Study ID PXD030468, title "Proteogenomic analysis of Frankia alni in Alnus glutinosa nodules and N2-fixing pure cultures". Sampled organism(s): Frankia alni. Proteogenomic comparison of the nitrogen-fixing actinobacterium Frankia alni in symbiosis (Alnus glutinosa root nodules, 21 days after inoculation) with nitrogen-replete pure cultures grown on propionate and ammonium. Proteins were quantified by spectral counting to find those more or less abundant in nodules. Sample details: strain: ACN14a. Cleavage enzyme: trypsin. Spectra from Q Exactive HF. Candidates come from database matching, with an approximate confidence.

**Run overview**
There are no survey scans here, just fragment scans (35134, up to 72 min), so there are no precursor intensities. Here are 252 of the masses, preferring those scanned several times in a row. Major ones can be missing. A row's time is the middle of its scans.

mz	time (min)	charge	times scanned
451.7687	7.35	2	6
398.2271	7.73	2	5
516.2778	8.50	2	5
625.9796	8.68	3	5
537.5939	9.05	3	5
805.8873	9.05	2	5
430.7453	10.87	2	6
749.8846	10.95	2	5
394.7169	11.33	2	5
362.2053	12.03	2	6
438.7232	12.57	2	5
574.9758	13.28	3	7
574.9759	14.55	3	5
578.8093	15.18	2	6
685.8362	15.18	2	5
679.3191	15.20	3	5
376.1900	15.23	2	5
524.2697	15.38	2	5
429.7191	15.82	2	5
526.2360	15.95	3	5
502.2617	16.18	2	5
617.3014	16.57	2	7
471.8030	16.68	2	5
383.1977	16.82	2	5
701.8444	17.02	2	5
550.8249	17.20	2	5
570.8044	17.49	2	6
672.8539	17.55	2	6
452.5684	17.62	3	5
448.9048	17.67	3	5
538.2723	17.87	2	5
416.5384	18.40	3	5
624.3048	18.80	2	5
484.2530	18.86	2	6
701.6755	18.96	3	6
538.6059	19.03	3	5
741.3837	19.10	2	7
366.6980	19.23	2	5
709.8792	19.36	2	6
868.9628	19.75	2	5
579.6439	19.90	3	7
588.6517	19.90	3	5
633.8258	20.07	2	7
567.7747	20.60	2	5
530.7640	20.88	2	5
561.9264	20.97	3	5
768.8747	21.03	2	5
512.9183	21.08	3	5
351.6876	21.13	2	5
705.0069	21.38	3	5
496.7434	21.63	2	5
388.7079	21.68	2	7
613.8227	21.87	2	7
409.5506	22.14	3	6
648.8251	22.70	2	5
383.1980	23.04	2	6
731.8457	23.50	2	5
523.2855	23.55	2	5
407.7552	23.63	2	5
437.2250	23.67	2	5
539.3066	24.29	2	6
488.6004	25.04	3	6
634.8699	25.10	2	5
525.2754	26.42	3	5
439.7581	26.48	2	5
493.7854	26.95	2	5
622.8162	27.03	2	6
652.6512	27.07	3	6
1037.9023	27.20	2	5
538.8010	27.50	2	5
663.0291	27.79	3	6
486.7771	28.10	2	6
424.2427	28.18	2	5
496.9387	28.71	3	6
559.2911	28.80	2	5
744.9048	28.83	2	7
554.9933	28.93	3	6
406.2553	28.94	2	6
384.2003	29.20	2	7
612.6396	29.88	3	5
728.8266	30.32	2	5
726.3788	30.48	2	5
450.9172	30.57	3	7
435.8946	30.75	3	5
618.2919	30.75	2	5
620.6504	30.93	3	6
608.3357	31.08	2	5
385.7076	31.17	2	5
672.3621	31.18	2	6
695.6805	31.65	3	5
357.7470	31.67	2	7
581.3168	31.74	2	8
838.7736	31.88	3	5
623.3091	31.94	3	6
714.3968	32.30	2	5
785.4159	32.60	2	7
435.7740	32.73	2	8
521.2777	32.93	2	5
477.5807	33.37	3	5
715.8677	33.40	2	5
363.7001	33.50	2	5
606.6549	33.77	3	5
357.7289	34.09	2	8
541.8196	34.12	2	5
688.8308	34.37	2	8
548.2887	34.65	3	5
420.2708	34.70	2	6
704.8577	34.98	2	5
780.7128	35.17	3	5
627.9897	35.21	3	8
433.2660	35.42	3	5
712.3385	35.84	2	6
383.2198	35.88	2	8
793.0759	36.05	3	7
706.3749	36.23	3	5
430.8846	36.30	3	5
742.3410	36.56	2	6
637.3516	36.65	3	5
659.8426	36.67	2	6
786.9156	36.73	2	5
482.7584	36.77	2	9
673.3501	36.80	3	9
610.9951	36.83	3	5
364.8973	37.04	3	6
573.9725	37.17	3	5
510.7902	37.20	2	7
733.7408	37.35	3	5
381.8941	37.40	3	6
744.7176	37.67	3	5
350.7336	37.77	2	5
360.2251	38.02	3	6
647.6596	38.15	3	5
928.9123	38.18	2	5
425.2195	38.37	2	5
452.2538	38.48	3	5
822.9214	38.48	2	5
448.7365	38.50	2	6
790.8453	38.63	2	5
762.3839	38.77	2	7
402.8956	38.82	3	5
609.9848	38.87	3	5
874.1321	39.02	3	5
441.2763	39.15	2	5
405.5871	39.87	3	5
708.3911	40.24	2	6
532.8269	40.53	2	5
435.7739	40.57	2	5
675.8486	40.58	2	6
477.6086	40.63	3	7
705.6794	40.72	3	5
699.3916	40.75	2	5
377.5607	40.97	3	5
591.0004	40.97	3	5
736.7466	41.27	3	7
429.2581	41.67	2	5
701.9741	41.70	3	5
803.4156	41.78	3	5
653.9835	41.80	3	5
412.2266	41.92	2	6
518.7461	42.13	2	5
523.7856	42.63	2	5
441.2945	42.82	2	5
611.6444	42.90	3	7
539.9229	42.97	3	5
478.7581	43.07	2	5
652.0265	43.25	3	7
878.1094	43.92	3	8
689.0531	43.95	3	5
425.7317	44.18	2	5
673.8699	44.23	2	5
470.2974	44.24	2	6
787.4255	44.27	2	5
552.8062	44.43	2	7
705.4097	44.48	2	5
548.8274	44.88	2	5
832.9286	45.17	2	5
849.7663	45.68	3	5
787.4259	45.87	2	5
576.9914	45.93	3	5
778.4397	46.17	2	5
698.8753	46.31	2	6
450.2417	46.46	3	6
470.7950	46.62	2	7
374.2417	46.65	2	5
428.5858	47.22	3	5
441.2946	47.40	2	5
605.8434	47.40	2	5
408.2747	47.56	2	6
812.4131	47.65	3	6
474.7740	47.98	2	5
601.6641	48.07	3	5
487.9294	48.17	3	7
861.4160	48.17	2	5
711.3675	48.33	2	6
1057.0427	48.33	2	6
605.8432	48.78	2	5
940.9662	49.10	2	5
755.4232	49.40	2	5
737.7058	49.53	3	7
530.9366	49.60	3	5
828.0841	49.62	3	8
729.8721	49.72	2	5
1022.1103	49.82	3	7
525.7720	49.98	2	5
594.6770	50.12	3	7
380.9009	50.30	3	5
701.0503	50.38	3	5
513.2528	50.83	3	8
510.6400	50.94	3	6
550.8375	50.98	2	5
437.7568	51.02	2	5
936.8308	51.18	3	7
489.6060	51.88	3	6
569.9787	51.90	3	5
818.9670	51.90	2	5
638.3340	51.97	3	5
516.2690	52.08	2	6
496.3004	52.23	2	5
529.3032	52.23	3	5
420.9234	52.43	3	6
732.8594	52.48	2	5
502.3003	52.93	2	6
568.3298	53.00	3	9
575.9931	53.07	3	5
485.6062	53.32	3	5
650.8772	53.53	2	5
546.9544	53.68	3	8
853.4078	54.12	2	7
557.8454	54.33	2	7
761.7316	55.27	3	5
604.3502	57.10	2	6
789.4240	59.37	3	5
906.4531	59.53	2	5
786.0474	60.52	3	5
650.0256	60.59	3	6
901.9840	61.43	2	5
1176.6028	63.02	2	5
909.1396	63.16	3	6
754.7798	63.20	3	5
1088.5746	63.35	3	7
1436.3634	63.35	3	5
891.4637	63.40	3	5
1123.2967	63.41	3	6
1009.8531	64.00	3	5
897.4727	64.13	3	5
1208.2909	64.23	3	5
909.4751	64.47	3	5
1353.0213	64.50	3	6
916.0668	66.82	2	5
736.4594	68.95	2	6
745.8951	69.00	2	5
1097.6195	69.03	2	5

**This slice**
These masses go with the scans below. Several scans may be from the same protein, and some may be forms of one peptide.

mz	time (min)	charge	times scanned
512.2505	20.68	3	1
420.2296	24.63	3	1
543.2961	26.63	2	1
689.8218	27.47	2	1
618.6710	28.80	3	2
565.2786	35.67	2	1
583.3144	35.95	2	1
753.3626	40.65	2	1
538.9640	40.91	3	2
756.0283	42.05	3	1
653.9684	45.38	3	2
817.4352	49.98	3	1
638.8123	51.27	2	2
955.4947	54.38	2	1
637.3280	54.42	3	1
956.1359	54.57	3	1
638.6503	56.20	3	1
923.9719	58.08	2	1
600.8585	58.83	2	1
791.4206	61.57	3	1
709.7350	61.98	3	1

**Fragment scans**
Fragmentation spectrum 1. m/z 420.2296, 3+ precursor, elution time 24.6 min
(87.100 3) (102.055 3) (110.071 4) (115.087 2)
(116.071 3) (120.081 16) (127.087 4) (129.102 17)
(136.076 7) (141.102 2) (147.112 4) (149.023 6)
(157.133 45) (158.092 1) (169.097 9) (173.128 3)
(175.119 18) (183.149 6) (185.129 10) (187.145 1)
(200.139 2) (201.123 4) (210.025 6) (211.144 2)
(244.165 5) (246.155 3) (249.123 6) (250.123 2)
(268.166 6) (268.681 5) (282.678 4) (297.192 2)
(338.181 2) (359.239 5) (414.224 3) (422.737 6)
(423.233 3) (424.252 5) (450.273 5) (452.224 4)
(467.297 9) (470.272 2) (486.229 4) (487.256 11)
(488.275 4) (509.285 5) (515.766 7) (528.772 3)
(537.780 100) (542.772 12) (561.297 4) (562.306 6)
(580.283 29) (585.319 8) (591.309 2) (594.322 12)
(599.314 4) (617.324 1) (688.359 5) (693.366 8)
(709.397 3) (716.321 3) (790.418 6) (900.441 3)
Candidates: {"ALTERAEELAR": "99%"}
From: Aminopeptidase N (FRAAL1858, Q0RPM3)
Peak identities: immonium E at 102.055, a(2) at 157.133, y(1)-NH3 at 158.092, y(1) at 175.119, b(2) at 185.129, y(2) at 246.155, b(3)-H2O at 268.166, y(3) at 359.239, precursor-H2O^3 at 414.224, y(7)^2 at 422.737, y(4)-H2O at 470.272, ERAE internal at 486.229, y(8)^2 at 487.256, y(9)-H2O^2 at 528.772, y(9)^2 at 537.780, y(10)-H2O^2 at 585.319, y(10)^2 at 594.322, y(5)-H2O at 599.314, y(5) at 617.324, y(6) at 688.359, b(8) at 900.441

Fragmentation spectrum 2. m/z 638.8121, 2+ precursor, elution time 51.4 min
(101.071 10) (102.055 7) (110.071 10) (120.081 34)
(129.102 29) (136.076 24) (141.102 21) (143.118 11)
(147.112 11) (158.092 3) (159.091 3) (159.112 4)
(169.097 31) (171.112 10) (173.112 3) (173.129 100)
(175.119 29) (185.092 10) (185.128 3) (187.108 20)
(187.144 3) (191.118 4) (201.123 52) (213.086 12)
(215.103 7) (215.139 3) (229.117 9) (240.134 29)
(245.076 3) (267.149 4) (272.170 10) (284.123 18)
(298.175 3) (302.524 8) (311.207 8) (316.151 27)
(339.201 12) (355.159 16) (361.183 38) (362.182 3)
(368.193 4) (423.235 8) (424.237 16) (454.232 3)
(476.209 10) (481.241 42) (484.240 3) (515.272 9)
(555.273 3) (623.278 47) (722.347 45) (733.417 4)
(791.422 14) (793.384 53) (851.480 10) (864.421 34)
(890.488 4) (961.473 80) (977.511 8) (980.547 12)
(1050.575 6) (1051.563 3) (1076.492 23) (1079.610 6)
Candidates: {"SLDPAAVFDGER": "99%"}
From: Aminopeptidase N (FRAAL1858, Q0RPM3)
Peak identities: immonium E at 102.055, immonium F at 120.081, PA-CO internal at 141.102, AV-CO internal at 143.118, y(1)-NH3 at 158.092, PA internal at 169.097, AV internal at 171.112, a(2) at 173.129, y(1) at 175.119, DP-CO internal at 185.092, b(2) at 201.123, DP internal at 213.086, LD internal at 229.117, PAA internal at 240.134, DPA internal at 284.123, b(3) at 316.151, PAAV internal at 339.201, DPAA internal at 355.159, y(3) at 361.183, y(4) at 476.209, y(9)^2 at 481.241, b(5) at 484.240, b(6) at 555.273, y(5) at 623.278, y(6) at 722.347, y(7) at 793.384, y(8) at 864.421, y(9) at 961.473, y(10) at 1076.492

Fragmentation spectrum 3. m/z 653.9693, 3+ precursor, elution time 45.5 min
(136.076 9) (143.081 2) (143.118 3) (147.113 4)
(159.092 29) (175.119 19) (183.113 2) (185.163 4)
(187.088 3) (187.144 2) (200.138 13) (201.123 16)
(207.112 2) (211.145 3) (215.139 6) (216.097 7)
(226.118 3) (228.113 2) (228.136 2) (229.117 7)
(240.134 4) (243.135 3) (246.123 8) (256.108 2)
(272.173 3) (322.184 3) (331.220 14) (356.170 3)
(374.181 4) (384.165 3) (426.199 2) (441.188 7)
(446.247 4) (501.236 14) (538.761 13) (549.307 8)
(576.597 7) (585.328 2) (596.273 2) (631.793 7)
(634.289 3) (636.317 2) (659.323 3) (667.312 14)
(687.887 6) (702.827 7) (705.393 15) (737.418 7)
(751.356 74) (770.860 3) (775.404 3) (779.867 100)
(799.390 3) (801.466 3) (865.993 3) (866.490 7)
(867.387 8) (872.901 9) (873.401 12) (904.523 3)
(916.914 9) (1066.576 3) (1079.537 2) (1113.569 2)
Candidates: {"AGSWGPAAADEMLAADDRR": "99%"}
From: Glucose-6-phosphate 1-dehydrogenase (zwf, Q0RH17)
Peak identities: AA internal at 143.081, immonium W at 159.092, y(1) at 175.119, b(3) at 216.097, GPA internal at 226.118, PAA internal at 240.134, y(2) at 331.220, b(4)-H2O at 384.165, PAAAD internal at 426.199, b(5)-H2O at 441.188, y(3) at 446.247, y(9)^2 at 538.761, y(10)^2 at 596.273, y(11)^2 at 631.793, y(12)^2 at 667.312, y(13)^2 at 702.827, y(14)^2 at 751.356, y(15)-H2O^2 at 770.860, y(15)^2 at 779.867, y(16)^2 at 872.901, y(16)^2 13C at 873.401

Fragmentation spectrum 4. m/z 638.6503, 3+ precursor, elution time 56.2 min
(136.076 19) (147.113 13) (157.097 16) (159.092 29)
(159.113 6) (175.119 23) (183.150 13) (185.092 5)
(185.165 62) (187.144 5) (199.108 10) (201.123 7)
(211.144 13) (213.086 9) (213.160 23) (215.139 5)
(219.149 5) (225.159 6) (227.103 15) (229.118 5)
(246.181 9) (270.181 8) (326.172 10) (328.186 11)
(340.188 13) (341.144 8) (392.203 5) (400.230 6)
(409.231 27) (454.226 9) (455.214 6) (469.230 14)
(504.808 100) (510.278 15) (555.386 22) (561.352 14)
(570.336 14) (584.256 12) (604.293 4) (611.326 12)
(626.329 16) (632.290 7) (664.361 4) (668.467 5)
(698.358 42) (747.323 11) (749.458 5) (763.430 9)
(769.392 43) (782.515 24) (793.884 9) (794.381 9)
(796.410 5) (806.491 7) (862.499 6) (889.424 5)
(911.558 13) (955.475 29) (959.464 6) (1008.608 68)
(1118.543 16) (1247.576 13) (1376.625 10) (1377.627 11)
Candidates: {"IVDPLEEYWASTTPHR": "99%"}
From: Glucose-6-phosphate 1-dehydrogenase (zwf, Q0RH17)
Peak identities: immonium Y at 136.076, immonium W at 159.092, y(1) at 175.119, PL-CO internal at 183.150, DP-CO internal at 185.092, a(2) at 185.165, TP internal at 199.108, PL internal at 211.144, DP internal at 213.086, b(2) at 213.160, DPL internal at 326.172, b(3) at 328.186, PLE internal at 340.188, y(3)-NH3 at 392.203, y(3) at 409.231, DPLE internal at 455.214, PLEE internal at 469.230, y(4) at 510.278, y(5) at 611.326, PLEEY internal at 632.290, y(6) at 698.358, y(7) at 769.392, y(13)^2 at 793.884, y(13)^2 13C at 794.381, b(7) at 796.410, y(8) at 955.475, b(8) at 959.464, y(9) at 1118.543, y(10) at 1247.576, y(11) at 1376.625, y(11) 13C at 1377.627

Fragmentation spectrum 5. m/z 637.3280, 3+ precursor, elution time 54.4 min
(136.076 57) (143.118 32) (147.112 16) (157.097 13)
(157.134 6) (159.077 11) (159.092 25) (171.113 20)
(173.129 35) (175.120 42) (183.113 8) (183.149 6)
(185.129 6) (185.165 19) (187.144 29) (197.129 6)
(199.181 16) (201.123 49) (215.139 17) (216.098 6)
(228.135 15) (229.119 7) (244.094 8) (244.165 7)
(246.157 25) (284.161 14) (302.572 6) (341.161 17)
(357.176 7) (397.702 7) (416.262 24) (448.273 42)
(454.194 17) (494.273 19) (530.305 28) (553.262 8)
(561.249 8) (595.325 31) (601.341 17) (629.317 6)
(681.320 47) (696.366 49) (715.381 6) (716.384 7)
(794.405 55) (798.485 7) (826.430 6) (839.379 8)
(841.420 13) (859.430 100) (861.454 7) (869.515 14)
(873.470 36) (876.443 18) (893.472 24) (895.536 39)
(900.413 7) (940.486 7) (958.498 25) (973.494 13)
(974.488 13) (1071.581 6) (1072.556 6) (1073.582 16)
Candidates: {"SAPPGSDVQLVYTTTFAR": "99%"}
From: Aminopeptidase N (FRAAL1858, Q0RPM3)
Peak identities: immonium Y at 136.076, b(2) at 159.077, y(1) at 175.120, a(3) at 228.135, y(2) at 246.157, PPGSD internal at 454.194, y(4) at 494.273, PPGSDV internal at 553.262, y(5) at 595.325, y(6) at 696.366, b(9) at 839.379, y(7)-H2O at 841.420, y(7) at 859.430, y(16)^2 at 876.443, y(8)-H2O at 940.486, y(8) at 958.498, y(9) at 1071.581

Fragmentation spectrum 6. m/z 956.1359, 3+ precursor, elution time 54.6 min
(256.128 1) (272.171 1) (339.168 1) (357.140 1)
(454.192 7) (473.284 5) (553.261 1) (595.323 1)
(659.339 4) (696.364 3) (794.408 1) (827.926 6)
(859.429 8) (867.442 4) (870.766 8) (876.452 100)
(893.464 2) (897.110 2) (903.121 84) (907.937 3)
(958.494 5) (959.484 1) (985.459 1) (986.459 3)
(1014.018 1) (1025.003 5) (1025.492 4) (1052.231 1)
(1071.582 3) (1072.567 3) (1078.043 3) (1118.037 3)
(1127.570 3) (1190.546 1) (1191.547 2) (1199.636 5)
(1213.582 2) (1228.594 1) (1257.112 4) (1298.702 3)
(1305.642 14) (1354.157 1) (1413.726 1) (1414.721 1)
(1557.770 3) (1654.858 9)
Candidates: {"SAPPGSDVQLVYTTTFARAEDADQVAR as its M+1 isotope": "90%"}
From: Aminopeptidase N (FRAAL1858, Q0RPM3)
Peak identities: b(3) at 256.128, y(4) at 473.284, y(6) at 659.339, y(24)^3 at 870.766, y(16)^2 at 907.937, y(18)^2 at 1014.018, y(19)^2 at 1078.043, y(20)^2 at 1127.570, y(22)^2 at 1228.594, y(23)^2 at 1257.112, y(24)^2 at 1305.642, y(25)^2 at 1354.157

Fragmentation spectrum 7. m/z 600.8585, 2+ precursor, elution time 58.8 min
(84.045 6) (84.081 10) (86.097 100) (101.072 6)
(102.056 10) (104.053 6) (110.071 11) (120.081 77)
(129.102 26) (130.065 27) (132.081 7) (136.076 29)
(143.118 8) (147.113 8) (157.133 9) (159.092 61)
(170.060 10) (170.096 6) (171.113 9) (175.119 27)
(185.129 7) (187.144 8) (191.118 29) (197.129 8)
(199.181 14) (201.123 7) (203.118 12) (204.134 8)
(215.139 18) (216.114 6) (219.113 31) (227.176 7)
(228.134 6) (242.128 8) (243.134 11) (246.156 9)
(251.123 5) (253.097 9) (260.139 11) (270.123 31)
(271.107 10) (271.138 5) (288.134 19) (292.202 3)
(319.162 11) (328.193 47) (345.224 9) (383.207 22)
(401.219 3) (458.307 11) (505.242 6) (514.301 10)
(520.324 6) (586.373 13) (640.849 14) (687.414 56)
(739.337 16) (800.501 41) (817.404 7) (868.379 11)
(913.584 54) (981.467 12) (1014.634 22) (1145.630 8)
Candidates: {"WTLLTQLVAR": "99%"}
From: Aminopeptidase N (FRAAL1858, Q0RPM3)
Peak identities: immonium Q-NH3 at 84.045, immonium L/I at 86.097, immonium Q at 101.072, VA-CO internal at 143.118, immonium W at 159.092, VA internal at 171.113, y(1) at 175.119, TL-CO internal at 187.144, TL-H2O internal at 197.129, LL-CO internal at 199.181, TL internal at 215.139, LL internal at 227.176, y(2) at 246.156, a(2) at 260.139, b(2)-H2O at 270.123, b(2) at 288.134, y(3) at 345.224, b(3)-H2O at 383.207, b(3) at 401.219, y(4) at 458.307, b(4) at 514.301, y(5) at 586.373, y(6) at 687.414, y(7) at 800.501, y(8) at 913.584, y(9) at 1014.634
Likely co-fragmented peptide: FALESFWDGK (2+), giving y(1) at 147.113, y(2) at 204.134, b(2) at 219.113, y(3) at 319.162, y(4) at 505.242, y(6) at 739.337, y(7) at 868.379, y(8) at 981.467

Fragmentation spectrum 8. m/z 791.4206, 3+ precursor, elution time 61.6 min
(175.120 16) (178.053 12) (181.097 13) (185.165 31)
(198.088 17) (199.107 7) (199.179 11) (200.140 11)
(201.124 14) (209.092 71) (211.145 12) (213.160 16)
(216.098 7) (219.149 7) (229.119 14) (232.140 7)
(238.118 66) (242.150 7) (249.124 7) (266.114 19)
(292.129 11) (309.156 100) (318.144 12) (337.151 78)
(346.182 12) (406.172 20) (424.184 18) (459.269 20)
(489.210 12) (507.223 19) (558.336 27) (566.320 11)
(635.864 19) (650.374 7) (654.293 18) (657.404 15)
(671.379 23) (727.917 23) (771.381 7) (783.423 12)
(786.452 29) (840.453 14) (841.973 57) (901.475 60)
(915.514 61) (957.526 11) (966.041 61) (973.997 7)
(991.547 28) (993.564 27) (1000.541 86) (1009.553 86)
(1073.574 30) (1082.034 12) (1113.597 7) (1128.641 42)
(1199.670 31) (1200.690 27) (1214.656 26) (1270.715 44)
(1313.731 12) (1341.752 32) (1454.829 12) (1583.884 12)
Candidates: {"EPGASTFVELAAAKVDEVVLNGR": "99%"}
From: Aminopeptidase N (FRAAL1858, Q0RPM3)
Peak identities: y(1) at 175.120, VL-CO internal at 185.165, GAS-H2O internal at 198.088, a(2) at 199.107, AK internal at 200.140, VE-CO internal at 201.124, b(2)-H2O at 209.092, VL internal at 213.160, GAS internal at 216.098, VE internal at 229.119, y(2) at 232.140, TF internal at 249.124, b(3)-H2O at 266.114, b(4)-H2O at 337.151, y(3) at 346.182, b(5)-H2O at 424.184, y(4) at 459.269, y(5) at 558.336, y(12)^2 at 635.864, y(6) at 657.404, y(13)^2 at 671.379, y(14)^2 at 727.917, b(8)-H2O at 771.381, y(15)-H2O^2 at 783.423, y(7) at 786.452, y(16)^2 at 841.973, y(8) at 901.475, y(17)^2 at 915.514, y(18)-NH3^2 at 957.526, y(18)^2 at 966.041, y(9) at 1000.541, y(19)^2 at 1009.553, y(21)^2 at 1073.574, y(22)-NH3^2 at 1113.597, y(10) at 1128.641, y(11) at 1199.670, y(12) at 1270.715, y(13) at 1341.752, y(14) at 1454.829, y(15) at 1583.884

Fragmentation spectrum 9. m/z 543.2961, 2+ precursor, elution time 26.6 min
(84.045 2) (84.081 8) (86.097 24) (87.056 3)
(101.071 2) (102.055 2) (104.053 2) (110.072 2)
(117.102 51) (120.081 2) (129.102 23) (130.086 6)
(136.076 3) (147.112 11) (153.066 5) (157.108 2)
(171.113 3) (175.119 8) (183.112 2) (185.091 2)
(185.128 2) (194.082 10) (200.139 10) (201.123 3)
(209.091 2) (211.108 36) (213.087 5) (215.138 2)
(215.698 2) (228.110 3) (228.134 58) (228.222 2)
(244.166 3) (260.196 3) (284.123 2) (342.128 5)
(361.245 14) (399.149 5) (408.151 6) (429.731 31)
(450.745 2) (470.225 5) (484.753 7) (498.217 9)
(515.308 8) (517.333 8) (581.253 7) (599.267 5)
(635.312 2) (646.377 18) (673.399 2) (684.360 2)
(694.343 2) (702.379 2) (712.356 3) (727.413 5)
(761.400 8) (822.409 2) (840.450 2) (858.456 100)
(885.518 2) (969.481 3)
Candidates: {"VQPDEGVTLK": "99%"}
From: Glucose-6-phosphate 1-dehydrogenase (zwf, Q0RH17)
Peak identities: immonium E-H2O at 84.045, immonium K-NH3 at 84.081, immonium L/I at 86.097, immonium Q at 101.071, immonium E at 102.055, y(1)-H2O at 129.102, y(1)-NH3 at 130.086, y(1) at 147.112, VT-H2O internal at 183.112, PD-CO internal at 185.091, a(2) at 200.139, VT internal at 201.123, b(2)-NH3 at 211.108, PD internal at 213.087, TL internal at 215.138, b(2) at 228.134, y(2) at 260.196, PDE internal at 342.128, y(3) at 361.245, PDEG internal at 399.149, y(8)^2 at 429.731, y(9)-H2O^2 at 484.753, PDEGV internal at 498.217, y(5) at 517.333, PDEGVT internal at 599.267, y(6) at 646.377, y(7) at 761.400, y(8)-H2O at 840.450, y(8) at 858.456, y(9)-NH3 at 969.481

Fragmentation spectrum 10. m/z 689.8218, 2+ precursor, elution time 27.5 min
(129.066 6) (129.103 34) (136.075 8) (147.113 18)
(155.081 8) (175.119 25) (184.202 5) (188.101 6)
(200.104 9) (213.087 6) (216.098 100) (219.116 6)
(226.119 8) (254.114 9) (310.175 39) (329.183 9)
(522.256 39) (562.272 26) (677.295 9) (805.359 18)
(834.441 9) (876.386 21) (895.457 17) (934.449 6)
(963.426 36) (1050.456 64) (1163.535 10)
Candidates: {"TNLSSAQDSGGWR": "99%"}
From: Glucose-6-phosphate 1-dehydrogenase (zwf, Q0RH17)
Peak identities: y(1) at 175.119, a(2) at 188.101, AQ internal at 200.104, b(2) at 216.098, b(3) at 329.183, y(5) at 562.272, y(6) at 677.295, y(7) at 805.359, y(8) at 876.386, y(9) at 963.426, y(10) at 1050.456, y(11) at 1163.535

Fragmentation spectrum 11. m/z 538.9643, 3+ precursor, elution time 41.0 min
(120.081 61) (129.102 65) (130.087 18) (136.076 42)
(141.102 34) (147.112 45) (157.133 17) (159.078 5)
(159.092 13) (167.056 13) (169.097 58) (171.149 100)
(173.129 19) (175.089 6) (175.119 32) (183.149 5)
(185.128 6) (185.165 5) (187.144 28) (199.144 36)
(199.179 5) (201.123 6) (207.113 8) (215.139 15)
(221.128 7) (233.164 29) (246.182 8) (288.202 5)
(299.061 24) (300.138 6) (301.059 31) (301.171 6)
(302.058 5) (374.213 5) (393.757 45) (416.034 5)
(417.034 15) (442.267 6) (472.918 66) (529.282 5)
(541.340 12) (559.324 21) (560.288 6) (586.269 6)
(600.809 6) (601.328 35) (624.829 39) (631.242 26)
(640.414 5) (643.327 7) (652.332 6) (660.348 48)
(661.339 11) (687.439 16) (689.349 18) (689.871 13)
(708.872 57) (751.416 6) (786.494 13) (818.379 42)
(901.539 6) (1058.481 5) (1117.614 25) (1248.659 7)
Candidates: no confident match

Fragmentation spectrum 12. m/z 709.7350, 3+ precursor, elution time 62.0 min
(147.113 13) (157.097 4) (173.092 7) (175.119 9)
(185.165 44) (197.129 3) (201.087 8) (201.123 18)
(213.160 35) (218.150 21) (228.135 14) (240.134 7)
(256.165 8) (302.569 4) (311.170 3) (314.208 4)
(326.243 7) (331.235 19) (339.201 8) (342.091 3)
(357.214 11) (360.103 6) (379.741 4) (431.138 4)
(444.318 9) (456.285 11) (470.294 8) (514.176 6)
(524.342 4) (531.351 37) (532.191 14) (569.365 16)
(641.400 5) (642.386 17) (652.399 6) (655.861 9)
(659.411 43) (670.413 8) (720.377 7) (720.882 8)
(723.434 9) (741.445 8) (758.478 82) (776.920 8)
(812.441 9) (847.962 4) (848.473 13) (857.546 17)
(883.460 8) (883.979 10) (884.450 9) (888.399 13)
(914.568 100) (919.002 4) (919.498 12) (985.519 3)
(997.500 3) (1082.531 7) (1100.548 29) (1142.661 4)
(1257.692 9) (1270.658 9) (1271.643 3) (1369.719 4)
Candidates: {"LVLSGVTAEDDIGVVQSLLAK": "99%"}
From: Aminopeptidase N (FRAAL1858, Q0RPM3)
Peak identities: y(1) at 147.113, GV internal at 157.097, TA internal at 173.092, a(2) at 185.165, AE internal at 201.087, y(2)-NH3 at 201.123, b(2) at 213.160, y(2) at 218.150, VQ internal at 228.135, GVV internal at 256.165, y(3)-NH3 at 314.208, b(3) at 326.243, y(3) at 331.235, EDD-H2O internal at 342.091, VLSG internal at 357.214, EDD internal at 360.103, y(7)^2 at 379.741, AEDD internal at 431.138, y(4) at 444.318, b(5) at 470.294, y(5) at 531.351, b(6) at 569.365, y(6)-H2O at 641.400, y(6)-NH3 at 642.386, b(7)-H2O at 652.399, y(6) at 659.411, b(7) at 670.413, y(14)-NH3^2 at 720.882, b(8)-H2O at 723.434, b(8) at 741.445, y(7) at 758.478, y(8) at 857.546, y(9) at 914.568, b(10) at 985.519, b(11)-H2O at 1082.531, b(11) at 1100.548, y(12) at 1257.692, b(13) at 1270.658, b(14) at 1369.719

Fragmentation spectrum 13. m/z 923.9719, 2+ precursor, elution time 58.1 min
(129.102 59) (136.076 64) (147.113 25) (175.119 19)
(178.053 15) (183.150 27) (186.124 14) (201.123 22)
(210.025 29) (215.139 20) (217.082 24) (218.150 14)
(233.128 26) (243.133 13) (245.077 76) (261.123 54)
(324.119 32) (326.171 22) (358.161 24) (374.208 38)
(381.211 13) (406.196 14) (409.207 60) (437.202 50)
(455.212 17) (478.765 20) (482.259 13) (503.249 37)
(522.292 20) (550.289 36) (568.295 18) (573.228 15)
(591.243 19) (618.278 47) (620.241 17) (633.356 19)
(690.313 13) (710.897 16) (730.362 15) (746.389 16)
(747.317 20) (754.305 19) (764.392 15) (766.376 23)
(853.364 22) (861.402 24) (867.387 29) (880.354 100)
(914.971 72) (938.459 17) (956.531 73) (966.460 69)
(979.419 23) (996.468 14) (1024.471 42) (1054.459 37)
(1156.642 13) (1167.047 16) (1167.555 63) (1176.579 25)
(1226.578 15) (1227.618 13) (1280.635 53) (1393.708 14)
Candidates: {"QPDLILLNDDDLTYAK": "99%"}
From: Aminopeptidase N (FRAAL1858, Q0RPM3)
Peak identities: y(1)-H2O at 129.102, immonium Y at 136.076, y(1) at 147.113, y(2)-NH3 at 201.123, y(2) at 218.150, b(3)-NH3 at 324.119, PDL internal at 326.171, y(3) at 381.211, b(4)-NH3 at 437.202, y(4) at 482.259, b(5)-NH3 at 550.289, precursor-H2O^2 at 914.971, y(9) at 1054.459, y(10) at 1167.555, y(11) at 1280.635, y(12) at 1393.708

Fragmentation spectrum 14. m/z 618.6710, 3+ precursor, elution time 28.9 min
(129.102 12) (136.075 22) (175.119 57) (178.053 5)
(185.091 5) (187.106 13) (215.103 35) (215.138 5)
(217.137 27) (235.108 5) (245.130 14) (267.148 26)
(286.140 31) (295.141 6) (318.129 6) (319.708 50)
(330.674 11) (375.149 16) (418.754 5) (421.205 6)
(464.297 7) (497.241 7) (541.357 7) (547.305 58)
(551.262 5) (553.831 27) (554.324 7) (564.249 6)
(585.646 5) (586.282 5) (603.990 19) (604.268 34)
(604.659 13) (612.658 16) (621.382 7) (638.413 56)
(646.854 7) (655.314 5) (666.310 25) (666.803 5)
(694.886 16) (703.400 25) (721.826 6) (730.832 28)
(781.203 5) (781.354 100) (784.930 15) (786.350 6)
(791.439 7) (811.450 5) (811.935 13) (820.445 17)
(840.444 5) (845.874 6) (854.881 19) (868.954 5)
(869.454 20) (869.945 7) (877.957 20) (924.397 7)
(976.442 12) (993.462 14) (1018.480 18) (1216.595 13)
Candidates: {"VDAYLADRNPTPPLRR": "99%"}
From: Aminopeptidase N (FRAAL1858, Q0RPM3)
Peak identities: immonium Y at 136.075, y(1) at 175.119, a(2) at 187.106, b(2) at 215.103, AY internal at 235.108, b(3) at 286.140, y(5)^2 at 319.708, y(7)^2 at 418.754, PPLR internal at 464.297, y(4) at 541.357, y(14)^3 at 547.305, y(9)^2 at 553.831, y(15)^3 at 585.646, precursor-H2O^3 at 612.658, y(5)-NH3 at 621.382, y(5) at 638.413, y(11)^2 at 646.854, y(12)-NH3^2 at 694.886, y(12)^2 at 703.400, y(13)^2 at 784.930, y(14)-H2O^2 at 811.450, y(14)-NH3^2 at 811.935, y(14)^2 at 820.445, b(15)^2 at 840.444, y(15)-H2O^2 at 868.954, y(15)-NH3^2 at 869.454, y(15)^2 at 877.957, b(9) at 1018.480, b(11) at 1216.595

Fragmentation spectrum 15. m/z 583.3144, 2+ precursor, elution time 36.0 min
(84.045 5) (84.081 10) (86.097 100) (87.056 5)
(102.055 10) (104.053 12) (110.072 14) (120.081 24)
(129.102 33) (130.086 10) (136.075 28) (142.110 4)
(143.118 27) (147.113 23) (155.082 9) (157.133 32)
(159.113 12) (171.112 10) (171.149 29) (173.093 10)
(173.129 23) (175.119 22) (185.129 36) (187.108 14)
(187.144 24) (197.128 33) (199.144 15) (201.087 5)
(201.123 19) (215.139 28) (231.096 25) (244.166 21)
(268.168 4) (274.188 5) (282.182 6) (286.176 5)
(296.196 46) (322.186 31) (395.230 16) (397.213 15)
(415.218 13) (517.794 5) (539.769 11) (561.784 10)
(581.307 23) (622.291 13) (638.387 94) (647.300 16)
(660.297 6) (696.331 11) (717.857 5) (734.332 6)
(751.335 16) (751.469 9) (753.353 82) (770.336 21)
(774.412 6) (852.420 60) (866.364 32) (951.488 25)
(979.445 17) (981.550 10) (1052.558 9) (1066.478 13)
Candidates: {"LTVVGDGVYSR": "99%"}
From: Aminopeptidase N (FRAAL1858, Q0RPM3)
Peak identities: immonium L/I at 86.097, immonium Y at 136.075, y(1) at 175.119, a(2) at 187.144, b(2)-H2O at 197.128, b(2) at 215.139, b(3)-H2O at 296.196, y(5) at 581.307, y(6) at 696.331, y(7) at 753.353, y(8) at 852.420, y(9) at 951.488

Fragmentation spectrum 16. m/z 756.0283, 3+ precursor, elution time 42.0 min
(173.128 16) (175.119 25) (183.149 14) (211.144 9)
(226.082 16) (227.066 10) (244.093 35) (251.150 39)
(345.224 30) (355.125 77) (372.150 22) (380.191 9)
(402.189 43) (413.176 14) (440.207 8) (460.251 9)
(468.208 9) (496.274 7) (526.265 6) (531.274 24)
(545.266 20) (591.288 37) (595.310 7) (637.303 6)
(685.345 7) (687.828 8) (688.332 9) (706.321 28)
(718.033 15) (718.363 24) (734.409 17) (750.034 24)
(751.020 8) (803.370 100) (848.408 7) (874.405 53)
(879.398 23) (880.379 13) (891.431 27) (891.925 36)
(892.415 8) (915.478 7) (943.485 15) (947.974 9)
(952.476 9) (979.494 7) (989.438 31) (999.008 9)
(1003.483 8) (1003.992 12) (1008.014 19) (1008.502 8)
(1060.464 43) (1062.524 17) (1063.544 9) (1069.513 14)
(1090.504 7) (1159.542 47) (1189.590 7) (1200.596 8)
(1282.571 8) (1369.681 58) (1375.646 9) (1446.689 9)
Candidates: {"QDQLSSTHPIVADAPDMDAVR": "99%"}
From: Aminopeptidase N (FRAAL1858, Q0RPM3)
Peak identities: y(1) at 175.119, PI-CO internal at 183.149, PI internal at 211.144, b(2)-H2O at 226.082, b(2)-NH3 at 227.066, b(2) at 244.093, y(3) at 345.224, b(3)-NH3 at 355.125, b(3) at 372.150, y(7)^2 at 402.189, SSTH internal at 413.176, b(8)-H2O^2 at 440.207, y(4) at 460.251, b(4)-NH3 at 468.208, PIVAD internal at 496.274, b(10)-H2O^2 at 545.266, y(5) at 591.288, y(13)^2 at 685.345, b(13)-H2O^2 at 687.828, b(13)-NH3^2 at 688.332, y(6) at 706.321, precursor-H2O^3 at 750.034, y(7) at 803.370, y(8) at 874.405, b(8)-H2O at 879.398, b(8)-NH3 at 880.379, y(17)^2 at 891.431, y(17)^2 13C at 891.925, y(18)^2 at 947.974, y(9) at 989.438, y(19)-NH3^2 at 1003.483, y(19)-NH3^2 13C at 1003.992, y(10) at 1060.464, y(20)^2 at 1069.513, b(10)-NH3 at 1090.504, y(11) at 1159.542, b(11)-NH3 at 1189.590, y(13) at 1369.681, b(13)-NH3 at 1375.646, b(14)-NH3 at 1446.689

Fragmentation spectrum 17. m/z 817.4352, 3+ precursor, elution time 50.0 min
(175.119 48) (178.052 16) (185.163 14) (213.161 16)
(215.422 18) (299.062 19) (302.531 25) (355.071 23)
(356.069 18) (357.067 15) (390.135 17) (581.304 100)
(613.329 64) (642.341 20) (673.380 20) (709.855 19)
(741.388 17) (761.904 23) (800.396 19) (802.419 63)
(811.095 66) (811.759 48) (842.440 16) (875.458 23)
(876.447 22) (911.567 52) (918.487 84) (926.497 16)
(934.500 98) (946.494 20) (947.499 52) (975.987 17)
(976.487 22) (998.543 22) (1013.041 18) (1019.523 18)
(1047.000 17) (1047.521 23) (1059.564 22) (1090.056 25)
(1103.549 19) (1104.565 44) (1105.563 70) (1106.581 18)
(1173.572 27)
Candidates: {"IRLDDLAESNRLTVVGDGVYSR as its M+2 isotope": "90%"}
From: Aminopeptidase N (FRAAL1858, Q0RPM3)
Peak identities: y(1) at 175.119, y(5) at 581.304, b(5) at 613.329, b(11)^2 at 642.341, y(14)^2 at 761.904, precursor-NH3^3 at 811.095, y(17)^2 at 918.487, b(8) at 926.497, b(17)^2 at 934.500, y(20)^2 at 1090.056

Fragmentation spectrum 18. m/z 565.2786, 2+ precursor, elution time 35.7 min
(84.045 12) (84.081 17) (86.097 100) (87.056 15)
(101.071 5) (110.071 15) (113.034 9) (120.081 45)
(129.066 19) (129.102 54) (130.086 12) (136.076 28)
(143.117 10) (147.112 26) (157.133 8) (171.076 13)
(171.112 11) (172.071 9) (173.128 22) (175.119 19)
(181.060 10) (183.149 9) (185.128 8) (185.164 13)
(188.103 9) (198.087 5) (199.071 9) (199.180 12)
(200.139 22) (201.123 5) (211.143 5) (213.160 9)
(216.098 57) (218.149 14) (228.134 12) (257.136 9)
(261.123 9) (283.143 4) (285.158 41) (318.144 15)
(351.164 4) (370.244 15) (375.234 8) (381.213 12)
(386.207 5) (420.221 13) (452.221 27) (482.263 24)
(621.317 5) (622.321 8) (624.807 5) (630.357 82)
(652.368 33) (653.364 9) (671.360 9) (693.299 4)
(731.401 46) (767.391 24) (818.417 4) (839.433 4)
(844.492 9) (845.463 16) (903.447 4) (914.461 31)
Candidates: {"TNFDGITYAK": "99%"}
From: Aminopeptidase N (FRAAL1858, Q0RPM3)
Peak identities: immonium K-NH3 at 84.081, immonium L/I at 86.097, immonium N at 87.056, immonium F at 120.081, y(1)-H2O at 129.102, y(1)-NH3 at 130.086, immonium Y at 136.076, y(1) at 147.112, a(2) at 188.103, b(2)-H2O at 198.087, b(2)-NH3 at 199.071, y(2)-H2O at 200.139, y(2)-NH3 at 201.123, b(2) at 216.098, y(2) at 218.149, y(3) at 381.213, y(4) at 482.263, y(6) at 652.368, y(7) at 767.391, y(8) at 914.461

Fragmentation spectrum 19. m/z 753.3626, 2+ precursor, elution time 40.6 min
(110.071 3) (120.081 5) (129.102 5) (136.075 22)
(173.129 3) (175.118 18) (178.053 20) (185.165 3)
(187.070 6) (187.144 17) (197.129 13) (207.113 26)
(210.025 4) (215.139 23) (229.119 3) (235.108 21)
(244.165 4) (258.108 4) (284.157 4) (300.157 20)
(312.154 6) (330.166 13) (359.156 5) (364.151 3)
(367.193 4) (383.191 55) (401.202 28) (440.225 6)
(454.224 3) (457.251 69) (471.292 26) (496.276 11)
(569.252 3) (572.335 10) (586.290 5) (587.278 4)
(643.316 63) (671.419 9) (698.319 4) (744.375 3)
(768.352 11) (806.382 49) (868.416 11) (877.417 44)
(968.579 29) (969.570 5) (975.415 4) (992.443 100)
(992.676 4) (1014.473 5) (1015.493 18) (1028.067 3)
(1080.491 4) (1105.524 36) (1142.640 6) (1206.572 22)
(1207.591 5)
Candidates: {"ADLTIDAYGEPANR": "99%"}
From: Aminopeptidase N (FRAAL1858, Q0RPM3)
Peak identities: immonium Y at 136.075, y(1) at 175.118, b(2) at 187.070, LT-CO internal at 187.144, LT-H2O internal at 197.129, LT internal at 215.139, DL internal at 229.119, b(3) at 300.157, DLT-H2O internal at 312.154, DLT internal at 330.166, b(4)-H2O at 383.191, b(4) at 401.202, y(4)-NH3 at 440.225, y(4) at 457.251, b(5)-H2O at 496.276, y(5) at 586.290, y(6) at 643.316, y(7) at 806.382, y(8) at 877.417, y(9)-NH3 at 975.415, y(9) at 992.443, y(10) at 1105.524, y(11) at 1206.572
Likely co-fragmented peptide: YAESSPSIVTPLNK (2+), giving b(2) at 235.108, b(3) at 364.151, y(4) at 471.292, y(5) at 572.335, y(9) at 968.579, y(11) at 1142.640

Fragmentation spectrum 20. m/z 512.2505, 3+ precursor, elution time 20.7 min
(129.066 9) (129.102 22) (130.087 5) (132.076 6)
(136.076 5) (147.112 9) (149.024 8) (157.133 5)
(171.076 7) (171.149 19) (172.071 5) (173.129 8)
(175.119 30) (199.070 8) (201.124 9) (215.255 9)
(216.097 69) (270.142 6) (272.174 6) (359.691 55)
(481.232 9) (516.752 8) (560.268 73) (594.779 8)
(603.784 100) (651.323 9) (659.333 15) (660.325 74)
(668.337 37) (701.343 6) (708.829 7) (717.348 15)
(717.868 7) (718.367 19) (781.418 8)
Against scan 10, this peptide measures about 156.10 Da heavier. Recurring here: scan 10's b(2) and y(1). Moved by the same mass: scan 10's y(5) to 718.367 (y(6) here).
Candidates: {"TNLSSAQDSGGWRR": "99%"}
From: Glucose-6-phosphate 1-dehydrogenase (zwf, Q0RH17)
Peak identities: LS-CO internal at 173.129, y(1) at 175.119, b(2)-NH3 at 199.070, LS internal at 201.124, b(2) at 216.097, y(6)^2 at 359.691, y(8)^2 at 481.232, y(9)^2 at 516.752, y(10)^2 at 560.268, y(11)-H2O^2 at 594.779, y(11)^2 at 603.784, y(12)-H2O^2 at 651.323, y(12)^2 at 660.325, y(6)-NH3 at 701.343, y(13)-NH3^2 at 708.829, y(13)^2 at 717.348, y(6) at 718.367

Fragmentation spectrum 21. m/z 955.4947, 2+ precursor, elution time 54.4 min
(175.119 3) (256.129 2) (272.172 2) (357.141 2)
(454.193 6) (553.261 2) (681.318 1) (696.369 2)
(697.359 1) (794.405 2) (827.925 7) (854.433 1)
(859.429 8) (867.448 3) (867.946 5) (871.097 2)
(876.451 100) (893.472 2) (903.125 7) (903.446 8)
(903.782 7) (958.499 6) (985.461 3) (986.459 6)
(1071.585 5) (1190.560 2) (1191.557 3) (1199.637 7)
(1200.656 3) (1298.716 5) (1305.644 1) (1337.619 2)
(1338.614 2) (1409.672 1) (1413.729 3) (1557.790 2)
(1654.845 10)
Same neutral mass as scan 5, at another charge and at about the same time. Recurring here: scan 5's y(1), y(6), y(7), y(8), y(9) and y(16)^2.
Candidates: {"SAPPGSDVQLVYTTTFAR": "90%"}
From: Aminopeptidase N (FRAAL1858, Q0RPM3)
Peak identities: y(1) at 175.119, b(3) at 256.129, PGSD internal at 357.141, PPGSD internal at 454.193, PPGSDV internal at 553.261, y(6) at 696.369, y(15)^2 at 827.925, y(7) at 859.429, y(16)-H2O^2 at 867.448, y(16)-NH3^2 at 867.946, y(16)^2 at 876.451, y(8) at 958.499, y(9) at 1071.585, y(10) at 1199.637, y(11) at 1298.716, y(12) at 1413.729, y(14) at 1557.790, y(15) at 1654.845

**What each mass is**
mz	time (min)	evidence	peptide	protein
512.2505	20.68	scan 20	TNLSSAQDSGGWRR	zwf
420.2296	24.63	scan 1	ALTERAEELAR	Aminopeptidase N (Q0RPM3)
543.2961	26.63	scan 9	VQPDEGVTLK	zwf
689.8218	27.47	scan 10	TNLSSAQDSGGWR	zwf
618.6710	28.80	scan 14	VDAYLADRNPTPPLRR	Aminopeptidase N (Q0RPM3)
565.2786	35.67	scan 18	TNFDGITYAK	Aminopeptidase N (Q0RPM3)
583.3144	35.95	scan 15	LTVVGDGVYSR	Aminopeptidase N (Q0RPM3)
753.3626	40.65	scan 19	ADLTIDAYGEPANR	Aminopeptidase N (Q0RPM3)
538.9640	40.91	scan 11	unknown	-
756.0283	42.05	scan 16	QDQLSSTHPIVADAPDMDAVR	Aminopeptidase N (Q0RPM3)
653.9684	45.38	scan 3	AGSWGPAAADEMLAADDRR	zwf
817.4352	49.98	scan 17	IRLDDLAESNRLTVVGDGVYSR as its M+2 isotope	Aminopeptidase N (Q0RPM3)
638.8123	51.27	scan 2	SLDPAAVFDGER	Aminopeptidase N (Q0RPM3)
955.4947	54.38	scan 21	SAPPGSDVQLVYTTTFAR	Aminopeptidase N (Q0RPM3)
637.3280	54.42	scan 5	SAPPGSDVQLVYTTTFAR	Aminopeptidase N (Q0RPM3)
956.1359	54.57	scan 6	SAPPGSDVQLVYTTTFARAEDADQVAR as its M+1 isotope	Aminopeptidase N (Q0RPM3)
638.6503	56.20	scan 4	IVDPLEEYWASTTPHR	zwf
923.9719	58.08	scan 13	QPDLILLNDDDLTYAK	Aminopeptidase N (Q0RPM3)
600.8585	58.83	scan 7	WTLLTQLVAR	Aminopeptidase N (Q0RPM3)
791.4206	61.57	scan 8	EPGASTFVELAAAKVDEVVLNGR	Aminopeptidase N (Q0RPM3)
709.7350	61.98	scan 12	LVLSGVTAEDDIGVVQSLLAK	Aminopeptidase N (Q0RPM3)

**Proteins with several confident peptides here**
- Scans 1, 2, 5, 6, 7, 8, 12, 13, 14, 15, 16, 17, 18, 19 and 21: 14 peptides of Aminopeptidase N (FRAAL1858, Q0RPM3). These scans cover residues 47-103, 353-383, 524-539, 587-621, 627-664, 686-695 and 810-825 of its 849 residues.
- Scans 3, 4, 9, 10 and 20: 5 peptides of Glucose-6-phosphate 1-dehydrogenase (zwf, Q0RH17). These scans cover residues 155-168, 401-410, 470-485 and 488-506 of its 510 residues.